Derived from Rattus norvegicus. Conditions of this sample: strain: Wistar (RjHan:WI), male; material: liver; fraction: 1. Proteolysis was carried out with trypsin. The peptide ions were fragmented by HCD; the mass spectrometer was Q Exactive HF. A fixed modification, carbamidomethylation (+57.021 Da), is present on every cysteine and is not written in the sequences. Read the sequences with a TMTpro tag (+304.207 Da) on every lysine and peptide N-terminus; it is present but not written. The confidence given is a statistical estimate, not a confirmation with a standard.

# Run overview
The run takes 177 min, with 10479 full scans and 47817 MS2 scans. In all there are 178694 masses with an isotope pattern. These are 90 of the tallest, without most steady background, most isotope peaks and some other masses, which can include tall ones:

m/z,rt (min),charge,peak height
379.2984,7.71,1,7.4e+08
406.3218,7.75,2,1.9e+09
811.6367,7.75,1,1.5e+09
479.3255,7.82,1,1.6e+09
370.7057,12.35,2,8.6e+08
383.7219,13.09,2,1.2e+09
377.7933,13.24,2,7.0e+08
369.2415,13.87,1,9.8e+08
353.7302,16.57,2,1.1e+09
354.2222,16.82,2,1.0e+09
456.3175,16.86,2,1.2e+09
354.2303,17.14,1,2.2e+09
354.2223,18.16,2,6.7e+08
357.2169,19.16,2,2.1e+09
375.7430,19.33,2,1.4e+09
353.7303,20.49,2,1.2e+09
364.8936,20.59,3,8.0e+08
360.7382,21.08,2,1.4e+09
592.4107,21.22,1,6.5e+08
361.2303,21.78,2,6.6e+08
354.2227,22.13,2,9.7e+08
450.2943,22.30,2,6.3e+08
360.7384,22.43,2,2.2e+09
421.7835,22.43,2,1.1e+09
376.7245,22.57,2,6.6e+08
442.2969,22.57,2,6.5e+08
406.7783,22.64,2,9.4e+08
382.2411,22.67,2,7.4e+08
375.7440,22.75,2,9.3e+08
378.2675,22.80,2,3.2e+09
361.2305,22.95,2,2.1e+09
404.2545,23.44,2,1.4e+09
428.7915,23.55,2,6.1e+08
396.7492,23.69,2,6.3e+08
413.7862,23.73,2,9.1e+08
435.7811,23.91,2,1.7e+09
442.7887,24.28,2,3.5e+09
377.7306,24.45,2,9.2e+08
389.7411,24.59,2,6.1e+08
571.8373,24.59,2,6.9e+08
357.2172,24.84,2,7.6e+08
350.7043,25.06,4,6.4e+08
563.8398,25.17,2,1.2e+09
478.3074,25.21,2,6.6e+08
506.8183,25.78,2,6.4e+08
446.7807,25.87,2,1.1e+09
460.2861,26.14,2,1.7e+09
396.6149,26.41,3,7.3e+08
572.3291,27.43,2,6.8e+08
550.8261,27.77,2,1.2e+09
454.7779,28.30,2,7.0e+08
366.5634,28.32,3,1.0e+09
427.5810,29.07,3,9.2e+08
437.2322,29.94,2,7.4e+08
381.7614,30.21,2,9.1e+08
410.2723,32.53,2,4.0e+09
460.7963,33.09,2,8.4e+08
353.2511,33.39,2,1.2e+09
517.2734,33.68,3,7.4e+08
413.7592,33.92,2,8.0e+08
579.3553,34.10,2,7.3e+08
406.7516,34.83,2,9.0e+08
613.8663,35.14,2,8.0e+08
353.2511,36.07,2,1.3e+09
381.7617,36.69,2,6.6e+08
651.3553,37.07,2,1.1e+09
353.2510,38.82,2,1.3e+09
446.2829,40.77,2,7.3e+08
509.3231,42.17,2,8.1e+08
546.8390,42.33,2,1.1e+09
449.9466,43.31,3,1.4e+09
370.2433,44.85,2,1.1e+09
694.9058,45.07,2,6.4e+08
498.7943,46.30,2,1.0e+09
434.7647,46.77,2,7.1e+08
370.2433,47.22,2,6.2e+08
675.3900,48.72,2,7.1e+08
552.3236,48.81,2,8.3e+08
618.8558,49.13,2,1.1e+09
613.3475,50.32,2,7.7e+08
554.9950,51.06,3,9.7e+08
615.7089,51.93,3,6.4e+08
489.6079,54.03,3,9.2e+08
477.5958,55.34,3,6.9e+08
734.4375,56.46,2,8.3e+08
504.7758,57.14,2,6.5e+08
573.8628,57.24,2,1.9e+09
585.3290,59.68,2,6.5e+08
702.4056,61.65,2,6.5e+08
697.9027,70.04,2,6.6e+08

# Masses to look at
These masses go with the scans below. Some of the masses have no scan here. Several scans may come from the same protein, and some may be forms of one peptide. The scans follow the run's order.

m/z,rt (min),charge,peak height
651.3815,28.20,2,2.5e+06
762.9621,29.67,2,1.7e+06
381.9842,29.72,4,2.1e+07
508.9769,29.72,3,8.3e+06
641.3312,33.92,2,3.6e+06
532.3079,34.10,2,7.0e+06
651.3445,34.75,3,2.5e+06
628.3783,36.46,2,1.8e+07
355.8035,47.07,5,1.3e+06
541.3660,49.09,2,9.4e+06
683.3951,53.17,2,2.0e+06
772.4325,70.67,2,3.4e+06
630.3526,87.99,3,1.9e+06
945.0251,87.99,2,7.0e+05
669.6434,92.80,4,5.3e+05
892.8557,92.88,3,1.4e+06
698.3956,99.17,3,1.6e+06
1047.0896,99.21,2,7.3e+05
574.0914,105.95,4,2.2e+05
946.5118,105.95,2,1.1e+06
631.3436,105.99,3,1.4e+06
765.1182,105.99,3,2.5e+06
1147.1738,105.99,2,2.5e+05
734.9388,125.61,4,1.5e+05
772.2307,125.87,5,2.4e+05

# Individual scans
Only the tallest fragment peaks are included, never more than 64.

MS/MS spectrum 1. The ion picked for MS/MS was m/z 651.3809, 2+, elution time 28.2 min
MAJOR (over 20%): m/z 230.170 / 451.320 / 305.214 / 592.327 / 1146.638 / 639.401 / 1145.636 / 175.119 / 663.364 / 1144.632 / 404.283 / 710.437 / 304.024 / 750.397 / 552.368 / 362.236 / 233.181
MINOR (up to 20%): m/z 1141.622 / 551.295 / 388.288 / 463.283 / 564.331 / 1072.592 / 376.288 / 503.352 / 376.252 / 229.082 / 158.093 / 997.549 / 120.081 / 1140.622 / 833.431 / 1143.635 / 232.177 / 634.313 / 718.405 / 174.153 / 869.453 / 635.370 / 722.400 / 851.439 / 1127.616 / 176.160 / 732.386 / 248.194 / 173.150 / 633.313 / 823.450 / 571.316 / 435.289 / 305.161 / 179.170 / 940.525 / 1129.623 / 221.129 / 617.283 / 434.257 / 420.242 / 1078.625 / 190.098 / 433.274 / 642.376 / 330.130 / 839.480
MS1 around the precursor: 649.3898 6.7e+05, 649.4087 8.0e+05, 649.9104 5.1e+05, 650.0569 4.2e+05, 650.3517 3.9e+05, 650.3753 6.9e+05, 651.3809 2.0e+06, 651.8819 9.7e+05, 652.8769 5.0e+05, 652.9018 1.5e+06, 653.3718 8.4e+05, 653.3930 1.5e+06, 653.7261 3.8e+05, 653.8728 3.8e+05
Interpretation: GTEASTK, very high, 99%
Source protein: CDK5 regulatory subunit-associated protein 3 (Cdk5rap3, Q9JLH7)
Identified fragments:
ion	m/z
tag ion	305.21
b1	362.24
y5 2+	420.24
a2	435.29
y1	451.32
b2	463.28
y2	552.37
a3	564.33
b3	592.33
a4	635.37
y3	639.40
parent-H2O 2+	642.38
b4	663.36
y4	710.44
a5	722.40
b5-H2O	732.39
b5	750.40
a6	823.45
b6-H2O	833.43
y5	839.48
b6	851.44
y6	940.53

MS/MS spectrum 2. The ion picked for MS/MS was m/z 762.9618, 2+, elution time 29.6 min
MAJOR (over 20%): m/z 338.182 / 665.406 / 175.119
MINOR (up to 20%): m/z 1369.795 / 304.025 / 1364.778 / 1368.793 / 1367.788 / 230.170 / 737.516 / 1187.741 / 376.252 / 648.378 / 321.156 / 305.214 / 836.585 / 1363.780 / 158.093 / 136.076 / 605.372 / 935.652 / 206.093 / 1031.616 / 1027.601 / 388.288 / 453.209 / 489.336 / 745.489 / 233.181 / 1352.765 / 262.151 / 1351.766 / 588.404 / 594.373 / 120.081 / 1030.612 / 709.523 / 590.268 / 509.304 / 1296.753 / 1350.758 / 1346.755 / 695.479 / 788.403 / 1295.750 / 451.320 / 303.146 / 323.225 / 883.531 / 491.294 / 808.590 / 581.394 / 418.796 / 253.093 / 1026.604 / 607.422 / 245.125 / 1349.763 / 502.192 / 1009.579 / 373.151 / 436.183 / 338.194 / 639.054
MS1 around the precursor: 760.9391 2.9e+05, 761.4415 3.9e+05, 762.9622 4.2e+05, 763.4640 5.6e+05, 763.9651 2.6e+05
Interpretation: KVVHDYR, very high, 99%
Source protein: Sideroflexin-1 (Sfxn1, Q63965)
Identified fragments:
ion	m/z
Imm-Y	136.08
y1-NH3	158.09
y1	175.12
int HD	253.09
tag ion	305.21
y2-NH3	321.16
y2	338.18
y3-NH3	436.18
y3	453.21
y4	590.27
b5 2+	594.37
a1	709.52
b1	737.52
y6	788.40
a2	808.59
b2	836.59
b3	935.65
b5	1187.74

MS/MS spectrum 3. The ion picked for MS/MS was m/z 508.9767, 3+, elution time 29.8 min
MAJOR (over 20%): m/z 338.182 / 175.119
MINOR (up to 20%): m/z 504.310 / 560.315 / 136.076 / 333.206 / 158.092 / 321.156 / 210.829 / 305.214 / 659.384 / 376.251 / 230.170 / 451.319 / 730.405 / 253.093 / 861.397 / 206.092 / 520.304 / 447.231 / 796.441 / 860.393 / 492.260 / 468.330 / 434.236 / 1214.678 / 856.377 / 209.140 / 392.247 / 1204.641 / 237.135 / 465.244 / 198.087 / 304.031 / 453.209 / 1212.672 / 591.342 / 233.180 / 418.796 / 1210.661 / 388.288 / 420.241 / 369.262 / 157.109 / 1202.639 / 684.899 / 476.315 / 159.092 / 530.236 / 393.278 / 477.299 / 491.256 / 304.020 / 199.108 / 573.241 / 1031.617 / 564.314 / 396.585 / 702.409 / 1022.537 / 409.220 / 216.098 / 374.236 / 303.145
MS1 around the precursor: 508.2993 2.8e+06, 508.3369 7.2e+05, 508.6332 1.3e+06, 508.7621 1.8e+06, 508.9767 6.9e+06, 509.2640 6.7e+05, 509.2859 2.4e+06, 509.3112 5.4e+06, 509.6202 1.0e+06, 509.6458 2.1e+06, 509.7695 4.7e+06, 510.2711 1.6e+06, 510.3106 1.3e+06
Same neutral mass as scan 2, at another charge and at about the same time. Shared peaks include scan 2's y1, y2 and y3.
Interpretation: KVVHDYR, very high, 99%
Source protein: Sideroflexin-1 (Sfxn1, Q63965)
Identified fragments:
ion	m/z
Imm-Y	136.08
y1-H2O	157.11
y1-NH3	158.09
y1	175.12
int VH-CO	209.14
int VH	237.14
int HD	253.09
tag ion	305.21
y2-NH3	321.16
y2	338.18
b1 2+	369.26
b2 2+	418.80
y3	453.21
b3 2+	468.33
y4-NH3	573.24
Probably co-isolated: AQPEHVISQGR [z=3] - y4 447.23, b2 504.31, y5 560.32, y6 659.38, b4 730.41, y7 796.44, y9 1022.54

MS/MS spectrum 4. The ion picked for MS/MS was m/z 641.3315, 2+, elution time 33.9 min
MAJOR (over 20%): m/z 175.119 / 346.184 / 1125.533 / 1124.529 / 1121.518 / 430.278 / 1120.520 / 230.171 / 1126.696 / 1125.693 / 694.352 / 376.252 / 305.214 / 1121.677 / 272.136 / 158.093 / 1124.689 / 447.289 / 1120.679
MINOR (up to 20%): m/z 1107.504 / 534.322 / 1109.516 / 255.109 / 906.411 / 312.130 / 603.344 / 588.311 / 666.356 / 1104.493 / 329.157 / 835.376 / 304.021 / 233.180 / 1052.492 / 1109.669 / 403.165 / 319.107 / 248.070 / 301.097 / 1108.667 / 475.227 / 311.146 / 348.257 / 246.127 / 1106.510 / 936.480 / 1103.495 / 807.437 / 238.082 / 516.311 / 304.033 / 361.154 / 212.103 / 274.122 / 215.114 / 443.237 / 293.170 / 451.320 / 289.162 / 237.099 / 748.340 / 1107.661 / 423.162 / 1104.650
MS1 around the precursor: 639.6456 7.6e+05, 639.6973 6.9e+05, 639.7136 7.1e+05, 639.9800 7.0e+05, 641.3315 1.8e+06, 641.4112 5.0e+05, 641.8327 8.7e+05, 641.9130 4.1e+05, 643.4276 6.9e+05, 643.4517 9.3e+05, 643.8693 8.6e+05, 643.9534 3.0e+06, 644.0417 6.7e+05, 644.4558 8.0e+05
Interpretation: AASCLEGNR, very high, 99%
Source protein: 6-phosphogluconolactonase (Pgls, P85971)
Identified fragments:
ion	m/z
y1-NH3	158.09
y1	175.12
y2-NH3	272.14
y2	289.16
int ASC-H2O	301.10
tag ion	305.21
int ASC	319.11
y3-NH3	329.16
y3	346.18
a1	348.26
int SCL	361.15
b1	376.25
int CLE	403.17
b2	447.29
y4	475.23
b3-H2O	516.31
b3	534.32
y5	588.31
a4	666.36
b4	694.35
y6	748.34
b5	807.44
y7	835.38
y8	906.41
b6	936.48

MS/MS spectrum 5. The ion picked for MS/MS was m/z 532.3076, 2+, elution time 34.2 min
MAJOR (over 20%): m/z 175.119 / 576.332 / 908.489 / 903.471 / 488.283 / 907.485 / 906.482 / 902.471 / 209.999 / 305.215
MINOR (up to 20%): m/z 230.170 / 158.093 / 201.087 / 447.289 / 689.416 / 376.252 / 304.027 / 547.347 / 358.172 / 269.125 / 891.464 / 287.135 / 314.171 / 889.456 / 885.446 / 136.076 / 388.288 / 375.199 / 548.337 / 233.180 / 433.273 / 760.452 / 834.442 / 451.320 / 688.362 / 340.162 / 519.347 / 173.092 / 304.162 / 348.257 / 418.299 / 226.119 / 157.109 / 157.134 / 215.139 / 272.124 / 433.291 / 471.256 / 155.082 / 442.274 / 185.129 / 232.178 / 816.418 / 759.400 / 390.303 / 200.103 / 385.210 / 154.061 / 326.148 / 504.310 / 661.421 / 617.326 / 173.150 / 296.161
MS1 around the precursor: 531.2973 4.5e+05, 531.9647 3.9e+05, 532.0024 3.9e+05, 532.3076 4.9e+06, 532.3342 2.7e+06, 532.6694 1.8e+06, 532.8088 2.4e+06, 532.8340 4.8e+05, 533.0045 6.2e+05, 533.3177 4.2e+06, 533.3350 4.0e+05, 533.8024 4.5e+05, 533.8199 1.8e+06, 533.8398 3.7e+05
Interpretation: AAEIAER, very high, 99%
Source protein: Alanine--glyoxylate aminotransferase (Agxt, P09139)
Identified fragments:
ion	m/z
y1-H2O	157.11
int IA-CO	157.13
y1-NH3	158.09
int AE-CO	173.09
y1	175.12
int IA	185.13
int AE	201.09
y2-NH3	287.14
int AEI-H2O	296.16
y2	304.16
tag ion	305.22
int AEI	314.17
a1	348.26
y3-NH3	358.17
y3	375.20
b1	376.25
int AEIA	385.21
b2	447.29
y4-NH3	471.26
y4	488.28
a3	548.34
b3	576.33
y5	617.33
a4	661.42
y6	688.36
b4	689.42
b5	760.45

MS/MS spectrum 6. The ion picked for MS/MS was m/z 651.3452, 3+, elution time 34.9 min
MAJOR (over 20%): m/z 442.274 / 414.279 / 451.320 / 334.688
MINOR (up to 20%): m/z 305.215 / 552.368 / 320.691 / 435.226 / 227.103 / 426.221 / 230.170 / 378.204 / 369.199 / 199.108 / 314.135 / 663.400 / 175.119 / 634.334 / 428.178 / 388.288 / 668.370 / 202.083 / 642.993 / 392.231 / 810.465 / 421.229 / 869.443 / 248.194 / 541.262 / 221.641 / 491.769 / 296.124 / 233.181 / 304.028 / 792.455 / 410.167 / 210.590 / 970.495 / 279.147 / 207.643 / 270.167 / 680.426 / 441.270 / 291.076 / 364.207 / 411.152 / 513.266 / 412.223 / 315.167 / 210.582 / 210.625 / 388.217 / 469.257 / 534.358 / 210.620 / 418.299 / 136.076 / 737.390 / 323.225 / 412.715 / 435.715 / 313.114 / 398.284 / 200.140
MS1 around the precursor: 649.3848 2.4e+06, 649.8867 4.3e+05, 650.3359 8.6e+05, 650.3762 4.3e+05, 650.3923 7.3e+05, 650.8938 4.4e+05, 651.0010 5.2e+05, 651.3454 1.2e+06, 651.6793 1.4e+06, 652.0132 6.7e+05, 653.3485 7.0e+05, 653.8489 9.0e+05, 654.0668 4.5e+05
Interpretation: unknown

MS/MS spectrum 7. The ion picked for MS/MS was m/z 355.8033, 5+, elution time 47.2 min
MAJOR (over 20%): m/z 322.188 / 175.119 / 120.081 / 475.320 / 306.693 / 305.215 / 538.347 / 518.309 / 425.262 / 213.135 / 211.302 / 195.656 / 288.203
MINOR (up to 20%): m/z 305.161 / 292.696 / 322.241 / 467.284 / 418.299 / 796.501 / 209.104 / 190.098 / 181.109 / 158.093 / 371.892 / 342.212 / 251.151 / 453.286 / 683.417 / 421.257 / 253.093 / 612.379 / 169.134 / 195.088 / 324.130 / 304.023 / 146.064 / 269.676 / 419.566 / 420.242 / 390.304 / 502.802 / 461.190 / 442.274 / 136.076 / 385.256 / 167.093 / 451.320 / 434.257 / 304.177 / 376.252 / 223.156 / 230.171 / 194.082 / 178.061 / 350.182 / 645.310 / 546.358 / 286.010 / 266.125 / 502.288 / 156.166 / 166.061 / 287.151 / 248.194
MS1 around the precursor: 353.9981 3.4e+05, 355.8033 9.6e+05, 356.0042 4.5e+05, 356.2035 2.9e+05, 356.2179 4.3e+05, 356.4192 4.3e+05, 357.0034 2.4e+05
Interpretation: IGHALHAHDPVFR via the M+1 peak, very high, 99%
Source protein: Phytanoyl-CoA dioxygenase domain-containing protein 1 (Phyhd1, Q5BJP9)
Identified fragments:
ion	m/z
Imm-F	120.08
y1-NH3	158.09
int GH-CO	167.09
y1	175.12
int HA-CO	181.11
int GH	195.09
int HA	209.10
int LH-CO	223.16
int LH	251.15
int HD	253.09
int GHA	266.13
y2-H2O	304.18
y2-NH3	305.16
tag ion	305.22
b3 2+	306.69
y2	322.19
int AHD	324.13
b4 2+	342.21
a1	390.30
b1	418.30
b9 3+	419.57
y3	421.26
int HAHD	461.19
b6 2+	467.28
b2	475.32
b7 2+	502.80
y4	518.31
b3	612.38
b4	683.42
b5	796.50

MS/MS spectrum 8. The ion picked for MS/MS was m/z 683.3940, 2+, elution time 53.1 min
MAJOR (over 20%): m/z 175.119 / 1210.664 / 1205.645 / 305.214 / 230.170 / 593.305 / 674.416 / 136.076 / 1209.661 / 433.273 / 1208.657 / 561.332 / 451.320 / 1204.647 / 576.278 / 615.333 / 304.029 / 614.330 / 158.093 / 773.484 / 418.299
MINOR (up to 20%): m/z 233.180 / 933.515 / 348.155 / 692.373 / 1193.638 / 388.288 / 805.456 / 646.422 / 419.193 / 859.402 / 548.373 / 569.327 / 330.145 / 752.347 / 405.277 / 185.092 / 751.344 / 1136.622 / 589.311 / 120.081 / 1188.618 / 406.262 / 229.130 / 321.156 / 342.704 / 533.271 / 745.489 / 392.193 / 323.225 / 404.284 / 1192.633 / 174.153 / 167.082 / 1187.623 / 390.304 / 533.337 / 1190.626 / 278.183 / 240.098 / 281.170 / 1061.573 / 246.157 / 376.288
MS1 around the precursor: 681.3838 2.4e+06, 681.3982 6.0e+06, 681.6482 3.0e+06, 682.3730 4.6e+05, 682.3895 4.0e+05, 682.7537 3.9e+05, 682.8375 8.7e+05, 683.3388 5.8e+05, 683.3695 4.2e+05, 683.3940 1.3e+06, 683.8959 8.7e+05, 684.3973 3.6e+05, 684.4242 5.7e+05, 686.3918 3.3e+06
Interpretation: QQLVPSYAR, very high, 99%
Source protein: Complement C2 (Q7TP05)
Identified fragments:
ion	m/z
Imm-Y	136.08
y1-NH3	158.09
y1	175.12
y2-NH3	229.13
y2	246.16
tag ion	305.21
int PSY-H2O	330.15
int PSY	348.16
y3-NH3	392.19
a1	405.28
int PSYA	419.19
b1	433.27
a2	533.34
b2	561.33
y5-NH3	576.28
y5	593.31
a3	646.42
b3	674.42
y6	692.37
a4	745.49
b4	773.48
y7	805.46
y8	933.52

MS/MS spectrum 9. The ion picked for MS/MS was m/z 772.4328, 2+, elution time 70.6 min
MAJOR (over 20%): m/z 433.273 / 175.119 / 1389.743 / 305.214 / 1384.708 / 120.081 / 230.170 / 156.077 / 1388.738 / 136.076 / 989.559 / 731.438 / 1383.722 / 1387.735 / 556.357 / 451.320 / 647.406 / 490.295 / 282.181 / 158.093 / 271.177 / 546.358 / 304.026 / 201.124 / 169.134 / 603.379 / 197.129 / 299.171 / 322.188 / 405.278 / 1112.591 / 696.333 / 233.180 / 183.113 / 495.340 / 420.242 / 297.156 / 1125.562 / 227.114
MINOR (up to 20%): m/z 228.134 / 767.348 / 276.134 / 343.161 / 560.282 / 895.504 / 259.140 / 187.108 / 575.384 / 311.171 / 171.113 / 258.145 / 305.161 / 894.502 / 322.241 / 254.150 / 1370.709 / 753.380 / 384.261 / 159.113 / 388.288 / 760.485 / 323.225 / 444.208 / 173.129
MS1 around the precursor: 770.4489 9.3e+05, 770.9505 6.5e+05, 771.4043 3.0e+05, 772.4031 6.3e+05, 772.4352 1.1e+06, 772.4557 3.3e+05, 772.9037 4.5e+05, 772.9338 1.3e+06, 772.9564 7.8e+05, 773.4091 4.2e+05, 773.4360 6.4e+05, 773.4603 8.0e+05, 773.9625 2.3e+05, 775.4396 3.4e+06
Interpretation: QGIQYVFQTR, very high, 99%
Source protein: Alanine--glyoxylate aminotransferase (Agxt, P09139)
Identified fragments:
ion	m/z
Imm-F	120.08
Imm-Y	136.08
y1-NH3	158.09
y1	175.12
y2-NH3	259.14
int GIQ	299.17
tag ion	305.21
a1	405.28
b1	433.27
b2	490.30
a3	575.38
b3	603.38
b4	731.44
b5	894.50

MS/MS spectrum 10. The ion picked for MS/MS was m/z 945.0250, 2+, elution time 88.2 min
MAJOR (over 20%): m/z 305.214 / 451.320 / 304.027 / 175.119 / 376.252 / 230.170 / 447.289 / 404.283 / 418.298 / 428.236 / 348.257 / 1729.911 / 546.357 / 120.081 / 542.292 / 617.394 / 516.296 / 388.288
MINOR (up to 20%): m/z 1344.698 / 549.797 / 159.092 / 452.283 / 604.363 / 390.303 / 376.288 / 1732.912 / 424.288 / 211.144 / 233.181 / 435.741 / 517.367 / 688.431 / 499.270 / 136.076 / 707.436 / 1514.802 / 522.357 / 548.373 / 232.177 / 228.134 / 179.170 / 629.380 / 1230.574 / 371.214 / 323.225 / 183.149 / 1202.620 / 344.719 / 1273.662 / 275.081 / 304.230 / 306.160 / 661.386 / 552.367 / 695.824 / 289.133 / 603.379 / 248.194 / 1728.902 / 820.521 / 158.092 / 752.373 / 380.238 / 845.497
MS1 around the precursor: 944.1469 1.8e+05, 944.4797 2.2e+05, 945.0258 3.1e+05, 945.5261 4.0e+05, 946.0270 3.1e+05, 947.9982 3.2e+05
Interpretation: AAVAAANCINIPLMR, very high, 99%
Source protein: Sideroflexin-1 (Sfxn1, Q63965) (or a close relative)
Identified fragments:
ion	m/z
y1-NH3	158.09
y1	175.12
y2-NH3	289.13
tag ion	305.21
y2	306.16
a1	348.26
b1	376.25
b2	447.29
y4-NH3	499.27
y4	516.30
b3	546.36
b4	617.39
y5	629.38
b5	688.43

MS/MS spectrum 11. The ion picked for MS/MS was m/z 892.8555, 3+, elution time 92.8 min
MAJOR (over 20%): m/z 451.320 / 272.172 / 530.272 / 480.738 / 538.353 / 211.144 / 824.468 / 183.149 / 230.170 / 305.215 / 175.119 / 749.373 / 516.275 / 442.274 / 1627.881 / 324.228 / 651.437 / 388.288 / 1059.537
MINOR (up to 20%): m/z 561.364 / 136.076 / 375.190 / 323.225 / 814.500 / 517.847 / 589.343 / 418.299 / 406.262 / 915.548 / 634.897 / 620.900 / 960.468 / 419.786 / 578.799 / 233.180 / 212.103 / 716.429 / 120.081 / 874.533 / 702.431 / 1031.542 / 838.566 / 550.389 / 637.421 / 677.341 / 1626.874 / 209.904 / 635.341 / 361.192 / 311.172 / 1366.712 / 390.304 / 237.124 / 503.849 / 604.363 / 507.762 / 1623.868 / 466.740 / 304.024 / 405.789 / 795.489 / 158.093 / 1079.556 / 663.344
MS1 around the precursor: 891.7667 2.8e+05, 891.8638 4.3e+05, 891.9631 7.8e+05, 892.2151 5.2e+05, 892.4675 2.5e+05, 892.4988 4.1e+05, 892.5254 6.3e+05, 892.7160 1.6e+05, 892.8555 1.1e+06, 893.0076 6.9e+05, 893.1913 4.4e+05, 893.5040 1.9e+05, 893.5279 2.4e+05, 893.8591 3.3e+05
Interpretation: TKPVSFYTDITYLSK via the M+1 peak, very high, 99%
Source protein: Alanine--glyoxylate aminotransferase (Agxt, P09139)
Identified fragments:
ion	m/z
Imm-F	120.08
Imm-Y	136.08
tag ion	305.22
b1	406.26
b2 2+	419.79
y1	451.32
b4 2+	517.85
y2	538.35
b5 2+	561.36
b6 2+	634.90
y3	651.44
b7 2+	716.43
y4	814.50
b9 2+	824.47
b2	838.57
y5	915.55
y11-H2O	1623.87

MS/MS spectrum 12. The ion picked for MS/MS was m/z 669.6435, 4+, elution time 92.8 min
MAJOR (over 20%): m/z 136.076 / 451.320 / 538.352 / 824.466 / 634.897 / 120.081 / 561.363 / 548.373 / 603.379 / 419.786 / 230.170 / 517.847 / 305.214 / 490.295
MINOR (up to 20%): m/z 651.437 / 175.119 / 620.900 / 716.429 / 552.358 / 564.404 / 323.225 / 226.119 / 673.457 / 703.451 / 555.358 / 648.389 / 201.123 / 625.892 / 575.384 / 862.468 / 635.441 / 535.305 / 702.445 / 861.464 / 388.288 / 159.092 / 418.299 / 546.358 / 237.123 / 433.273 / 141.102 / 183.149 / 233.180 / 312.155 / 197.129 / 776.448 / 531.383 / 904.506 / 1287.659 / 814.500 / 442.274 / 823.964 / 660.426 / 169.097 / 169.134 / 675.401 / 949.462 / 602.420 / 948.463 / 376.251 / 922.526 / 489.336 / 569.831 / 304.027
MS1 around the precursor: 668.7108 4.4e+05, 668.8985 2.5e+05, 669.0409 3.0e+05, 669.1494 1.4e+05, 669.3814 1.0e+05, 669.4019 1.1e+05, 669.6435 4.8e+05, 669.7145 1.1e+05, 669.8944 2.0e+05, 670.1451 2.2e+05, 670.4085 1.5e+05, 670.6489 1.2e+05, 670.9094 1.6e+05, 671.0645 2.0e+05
Interpretation: TKPVSFYTDITYLSK, very high, 99%
Source protein: Alanine--glyoxylate aminotransferase (Agxt, P09139)
Identified fragments:
ion	m/z
Imm-F	120.08
Imm-Y	136.08
int PV-CO	169.13
int PV	197.13
int LS	201.12
tag ion	305.21
b2 2+	419.79
y1	451.32
b4 2+	517.85
y2	538.35
b5-H2O 2+	552.36
b5 2+	561.36
b6-H2O 2+	625.89
b6 2+	634.90
y3	651.44
b7 2+	716.43
y4	814.50
b9 2+	824.47
y12-NH3 2+	862.47
b11-H2O 2+	922.53

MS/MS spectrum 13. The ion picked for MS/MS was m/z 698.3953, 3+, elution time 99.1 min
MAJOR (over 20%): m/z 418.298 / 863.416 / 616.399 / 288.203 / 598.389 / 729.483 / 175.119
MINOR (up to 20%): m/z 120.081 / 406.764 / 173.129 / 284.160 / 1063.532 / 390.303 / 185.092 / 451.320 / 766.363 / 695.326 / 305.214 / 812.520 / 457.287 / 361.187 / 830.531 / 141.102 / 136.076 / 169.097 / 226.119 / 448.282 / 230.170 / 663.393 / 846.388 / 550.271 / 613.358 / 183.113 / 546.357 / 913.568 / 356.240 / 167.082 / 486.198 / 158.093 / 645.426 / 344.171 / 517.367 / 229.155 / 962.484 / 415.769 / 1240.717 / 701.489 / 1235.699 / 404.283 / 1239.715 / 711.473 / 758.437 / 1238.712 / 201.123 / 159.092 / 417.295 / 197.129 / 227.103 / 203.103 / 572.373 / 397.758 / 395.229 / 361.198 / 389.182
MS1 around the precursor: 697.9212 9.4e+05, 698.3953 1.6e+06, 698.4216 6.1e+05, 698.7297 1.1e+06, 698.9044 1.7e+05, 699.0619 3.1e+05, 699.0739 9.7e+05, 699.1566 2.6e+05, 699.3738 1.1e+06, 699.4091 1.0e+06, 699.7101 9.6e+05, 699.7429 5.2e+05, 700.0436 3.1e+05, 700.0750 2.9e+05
Interpretation: LPTITTVTVPAGYNWR, very high, 99%
Source protein: Alanine--glyoxylate aminotransferase (Agxt, P09139)
Identified fragments:
ion	m/z
Imm-Y	136.08
int PA-CO	141.10
y1-NH3	158.09
Imm-W	159.09
int PA	169.10
int TV-CO	173.13
y1	175.12
int TV-H2O	183.11
int TT-H2O	185.09
int VP	197.13
int TV	201.12
int TT	203.10
int PAG	226.12
tag ion	305.21
y2-NH3	344.17
y2	361.20
int PAGY	389.18
a1	390.30
b1	418.30
b3-H2O	598.39
int PTITTV	613.36
b3	616.40
y5	695.33
a4	701.49
b4-H2O	711.47
b4	729.48
y6	766.36
b5-H2O	812.52
b5	830.53
y7-NH3	846.39
y7	863.42
b6-H2O	913.57
y8	962.48
y9	1063.53

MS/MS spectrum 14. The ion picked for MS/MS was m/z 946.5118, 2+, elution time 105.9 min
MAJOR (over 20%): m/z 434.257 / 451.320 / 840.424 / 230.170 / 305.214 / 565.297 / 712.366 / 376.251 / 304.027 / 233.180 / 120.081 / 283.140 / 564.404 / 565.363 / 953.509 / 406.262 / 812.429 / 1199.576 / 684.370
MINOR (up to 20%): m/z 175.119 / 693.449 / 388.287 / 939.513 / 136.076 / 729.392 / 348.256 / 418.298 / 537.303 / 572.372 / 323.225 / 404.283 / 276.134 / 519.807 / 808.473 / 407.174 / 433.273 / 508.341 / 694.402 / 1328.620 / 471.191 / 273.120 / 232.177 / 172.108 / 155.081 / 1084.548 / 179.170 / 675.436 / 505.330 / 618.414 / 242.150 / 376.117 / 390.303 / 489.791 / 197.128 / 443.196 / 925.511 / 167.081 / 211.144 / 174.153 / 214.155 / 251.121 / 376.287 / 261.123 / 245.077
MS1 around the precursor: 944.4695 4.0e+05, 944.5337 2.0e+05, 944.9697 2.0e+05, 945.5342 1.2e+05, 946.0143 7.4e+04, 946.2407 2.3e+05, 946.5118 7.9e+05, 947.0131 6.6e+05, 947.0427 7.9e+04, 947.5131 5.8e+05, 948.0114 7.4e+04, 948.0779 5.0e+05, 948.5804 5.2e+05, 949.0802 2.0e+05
Interpretation: EMFQIMDEIK, very high, 99%
Source protein: Alanine--glyoxylate aminotransferase (Agxt, P09139)
Identified fragments:
ion	m/z
Imm-F	120.08
int QI-CO	214.16
int QI	242.15
int DE	245.08
int FQ	276.13
tag ion	305.21
int MDE	376.12
a1	406.26
int MFQ	407.17
b1	434.26
y1	451.32
a2	537.30
y2	564.40
b2	565.30
y3-H2O	675.44
a3	684.37
y3	693.45
b3	712.37
y4	808.47
a4	812.43
b4	840.42
a5	925.51
y5	939.51
b5	953.51
b6	1084.55
b7	1199.58
b8	1328.62

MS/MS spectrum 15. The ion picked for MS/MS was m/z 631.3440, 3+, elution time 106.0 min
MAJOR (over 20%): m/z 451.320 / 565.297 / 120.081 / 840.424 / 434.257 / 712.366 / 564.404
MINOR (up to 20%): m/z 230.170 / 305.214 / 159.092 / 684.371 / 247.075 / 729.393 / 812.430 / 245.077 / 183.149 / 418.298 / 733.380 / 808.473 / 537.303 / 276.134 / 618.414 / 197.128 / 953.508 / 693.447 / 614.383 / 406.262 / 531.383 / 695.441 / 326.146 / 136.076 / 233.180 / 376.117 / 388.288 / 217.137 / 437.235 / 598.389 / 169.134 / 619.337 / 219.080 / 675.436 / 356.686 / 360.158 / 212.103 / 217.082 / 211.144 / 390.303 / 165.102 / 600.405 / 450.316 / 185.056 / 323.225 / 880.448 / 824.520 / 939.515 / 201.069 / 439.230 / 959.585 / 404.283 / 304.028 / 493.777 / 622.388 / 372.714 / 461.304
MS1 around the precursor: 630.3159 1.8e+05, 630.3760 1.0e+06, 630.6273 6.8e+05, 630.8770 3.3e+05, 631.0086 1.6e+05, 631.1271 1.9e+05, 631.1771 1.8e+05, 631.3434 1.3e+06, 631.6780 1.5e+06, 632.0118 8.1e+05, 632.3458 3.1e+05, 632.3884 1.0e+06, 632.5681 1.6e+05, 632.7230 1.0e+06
The same neutral mass as scan 14, in a different charge state and at about the same time. The peaks in common include that scan's b3, b4, b5, y1, y2, y3, y4 and y5.
Interpretation: EMFQIMDEIK, very high, 99%
Source protein: Alanine--glyoxylate aminotransferase (Agxt, P09139)
Identified fragments:
ion	m/z
Imm-F	120.08
int DE-CO	217.08
int MD-CO	219.08
int DE	245.08
int MD	247.08
int FQ	276.13
tag ion	305.21
int IMD	360.16
int MDE	376.12
a1	406.26
b1	434.26
y1	451.32
a2	537.30
y2	564.40
b2	565.30
y3-H2O	675.44
a3	684.37
y3	693.45
b3	712.37
y4	808.47
a4	812.43
b4	840.42
y5	939.52
b5	953.51

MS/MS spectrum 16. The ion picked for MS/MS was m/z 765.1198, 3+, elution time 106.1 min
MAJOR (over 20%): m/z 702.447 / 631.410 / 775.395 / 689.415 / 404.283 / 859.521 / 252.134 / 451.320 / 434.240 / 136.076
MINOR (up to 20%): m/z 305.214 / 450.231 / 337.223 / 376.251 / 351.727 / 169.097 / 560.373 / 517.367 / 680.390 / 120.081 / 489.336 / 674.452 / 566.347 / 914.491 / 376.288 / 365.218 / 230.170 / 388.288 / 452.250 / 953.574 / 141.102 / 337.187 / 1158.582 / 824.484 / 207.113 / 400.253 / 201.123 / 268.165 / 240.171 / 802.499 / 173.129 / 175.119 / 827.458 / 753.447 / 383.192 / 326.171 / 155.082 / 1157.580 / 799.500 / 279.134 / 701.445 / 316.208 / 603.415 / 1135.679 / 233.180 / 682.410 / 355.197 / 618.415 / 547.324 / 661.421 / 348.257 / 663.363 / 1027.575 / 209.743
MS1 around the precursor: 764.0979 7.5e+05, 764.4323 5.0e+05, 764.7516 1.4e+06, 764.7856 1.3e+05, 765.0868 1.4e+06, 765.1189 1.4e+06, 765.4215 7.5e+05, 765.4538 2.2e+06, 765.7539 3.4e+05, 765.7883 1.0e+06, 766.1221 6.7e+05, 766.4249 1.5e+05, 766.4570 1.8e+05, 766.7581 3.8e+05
Interpretation: VLNAPPGISLISFNDK, very high, 99%
Source protein: Alanine--glyoxylate aminotransferase (Agxt, P09139)
Identified fragments:
ion	m/z
Imm-F	120.08
int PPG	252.13
int PGI	268.17
tag ion	305.21
int PGIS	355.20
int PPGI	365.22
a1	376.29
b1	404.28
y1	451.32
int PPGIS	452.25
b2	517.37
y2	566.35
a3	603.42
b3	631.41
y3-NH3	663.36
a4	674.45
y3	680.39
b4	702.45
b5	799.50
y4	827.46
y5	914.49
b7	953.57
y6	1027.58
b9-H2O	1135.68

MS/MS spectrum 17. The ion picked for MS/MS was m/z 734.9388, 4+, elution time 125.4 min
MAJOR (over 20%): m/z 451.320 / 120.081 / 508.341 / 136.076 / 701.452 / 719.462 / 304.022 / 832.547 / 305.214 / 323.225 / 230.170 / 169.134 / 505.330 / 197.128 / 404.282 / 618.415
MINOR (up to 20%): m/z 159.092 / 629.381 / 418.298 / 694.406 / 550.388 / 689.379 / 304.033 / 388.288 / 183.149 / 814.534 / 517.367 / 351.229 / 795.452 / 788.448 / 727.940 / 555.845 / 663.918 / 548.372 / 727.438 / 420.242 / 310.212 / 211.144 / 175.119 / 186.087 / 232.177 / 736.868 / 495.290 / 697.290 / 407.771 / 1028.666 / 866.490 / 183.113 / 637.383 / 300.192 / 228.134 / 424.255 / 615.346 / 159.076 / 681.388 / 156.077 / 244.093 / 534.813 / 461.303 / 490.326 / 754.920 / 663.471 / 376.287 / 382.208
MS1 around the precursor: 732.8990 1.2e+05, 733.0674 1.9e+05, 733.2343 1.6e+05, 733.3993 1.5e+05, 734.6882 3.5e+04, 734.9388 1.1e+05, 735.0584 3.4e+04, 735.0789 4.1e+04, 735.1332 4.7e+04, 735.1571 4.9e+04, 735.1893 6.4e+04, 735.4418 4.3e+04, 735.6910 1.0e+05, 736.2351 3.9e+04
Interpretation: VTLTLPVLNAAQSVIFVATGEGK, very high, 99%
Source protein: 6-phosphogluconolactonase (Pgls, P85971)
Identified fragments:
ion	m/z
Imm-F	120.08
int TG	159.08
int PV-CO	169.13
int LP-CO	183.15
int NA	186.09
int PV	197.13
int LP	211.14
int LN	228.13
int GEG	244.09
int SVI	300.19
tag ion	305.21
int LPV	310.21
a1	376.29
b1	404.28
int PVLN	424.26
y1	451.32
int PVLNA	495.29
b2	505.33
y2	508.34
b3	618.42
y3	637.38
y4	694.41
b4-H2O	701.45
b4	719.46
y5	795.45
b5-H2O	814.53
b5	832.55
y6	866.49
b7	1028.67

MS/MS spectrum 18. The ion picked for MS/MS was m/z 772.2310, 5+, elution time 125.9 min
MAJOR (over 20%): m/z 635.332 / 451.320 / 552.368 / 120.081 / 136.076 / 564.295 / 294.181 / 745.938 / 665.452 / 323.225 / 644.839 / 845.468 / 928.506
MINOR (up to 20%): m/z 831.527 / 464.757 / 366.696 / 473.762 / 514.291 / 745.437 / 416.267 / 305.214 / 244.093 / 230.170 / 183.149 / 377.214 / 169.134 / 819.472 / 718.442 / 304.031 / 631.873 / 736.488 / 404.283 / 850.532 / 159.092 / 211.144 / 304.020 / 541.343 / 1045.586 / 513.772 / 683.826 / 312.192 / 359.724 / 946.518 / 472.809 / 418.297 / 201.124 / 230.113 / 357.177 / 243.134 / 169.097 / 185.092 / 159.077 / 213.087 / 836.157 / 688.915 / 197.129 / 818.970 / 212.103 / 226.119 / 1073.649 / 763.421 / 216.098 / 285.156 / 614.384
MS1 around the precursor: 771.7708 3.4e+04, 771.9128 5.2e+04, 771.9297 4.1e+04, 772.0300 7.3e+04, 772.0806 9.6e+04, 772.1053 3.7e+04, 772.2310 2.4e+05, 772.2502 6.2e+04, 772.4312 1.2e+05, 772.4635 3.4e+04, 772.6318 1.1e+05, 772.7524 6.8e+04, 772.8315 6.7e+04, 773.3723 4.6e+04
Interpretation: SGDAPLTVNELGTAYVSATTGAVATALGLNALTK via the M+1 peak, high, 90%
Source protein: Sideroflexin-1 (Sfxn1, Q63965)
Identified fragments:
ion	m/z
Imm-Y	136.08
int GT	159.08
int AP	169.10
int PL-CO	183.15
int TV	201.12
int PL	211.14
int GTA-H2O	212.10
int NE-CO	216.10
int GTA	230.11
int EL	243.13
int NE	244.09
int GLN	285.16
int PLT-H2O	294.18
tag ion	305.21
int PLT	312.19
int NEL	357.18
y1	451.32
y2	552.37
b3	564.30
b4	635.33
y3	665.45
y4	736.49
b6	845.47
y5	850.53
b7-H2O	928.51
b7	946.52
b8	1045.59

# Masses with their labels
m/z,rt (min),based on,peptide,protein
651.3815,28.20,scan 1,GTEASTK,Cdk5rap3
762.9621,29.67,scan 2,KVVHDYR,Sfxn1
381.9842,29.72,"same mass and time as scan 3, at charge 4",KVVHDYR,Sfxn1
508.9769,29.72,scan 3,KVVHDYR,Sfxn1
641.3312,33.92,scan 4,AASCLEGNR,Pgls
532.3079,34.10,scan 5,AAEIAER,Agxt
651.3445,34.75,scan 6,not assigned,-
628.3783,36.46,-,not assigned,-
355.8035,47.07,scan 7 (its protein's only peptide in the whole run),IGHALHAHDPVFR via the M+1 peak,Phyhd1 (rests on one peptide)
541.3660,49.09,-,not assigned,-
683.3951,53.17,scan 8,QQLVPSYAR,Complement C2 (Q7TP05)
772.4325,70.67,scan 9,QGIQYVFQTR,Agxt
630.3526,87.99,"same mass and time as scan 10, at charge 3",AAVAAANCINIPLMR,Sfxn1 (or a close relative)
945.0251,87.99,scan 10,AAVAAANCINIPLMR,Sfxn1 (or a close relative)
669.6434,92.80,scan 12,TKPVSFYTDITYLSK,Agxt
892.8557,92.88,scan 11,TKPVSFYTDITYLSK via the M+1 peak,Agxt
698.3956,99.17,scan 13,LPTITTVTVPAGYNWR,Agxt
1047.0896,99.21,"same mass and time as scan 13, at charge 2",LPTITTVTVPAGYNWR,Agxt
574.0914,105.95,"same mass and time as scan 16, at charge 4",VLNAPPGISLISFNDK,Agxt
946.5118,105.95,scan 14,EMFQIMDEIK,Agxt
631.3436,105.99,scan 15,EMFQIMDEIK,Agxt
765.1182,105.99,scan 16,VLNAPPGISLISFNDK,Agxt
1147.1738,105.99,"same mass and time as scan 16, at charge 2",VLNAPPGISLISFNDK,Agxt
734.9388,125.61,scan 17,VTLTLPVLNAAQSVIFVATGEGK,Pgls
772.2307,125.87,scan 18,SGDAPLTVNELGTAYVSATTGAVATALGLNALTK via the M+1 peak,Sfxn1

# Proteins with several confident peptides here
- Scans 2, 3, 10 and 18: 3 peptides of Sideroflexin-1 (Sfxn1, Q63965). These scans cover residues 49-55, 137-170 and 183-197 of its 322 residues. 1 of the peptides could also come from a close relative.
- Scans 4 and 17: 2 peptides of 6-phosphogluconolactonase (Pgls, P85971). These scans cover residues 30-38 and 186-208 of its 257 residues.
- Scans 5, 9, 11, 12, 13, 14, 15 and 16: 6 peptides of Alanine--glyoxylate aminotransferase (Agxt, P09139). These scans cover residues 74-93, 134-140, 232-247, 257-271 and 340-355 of its 414 residues.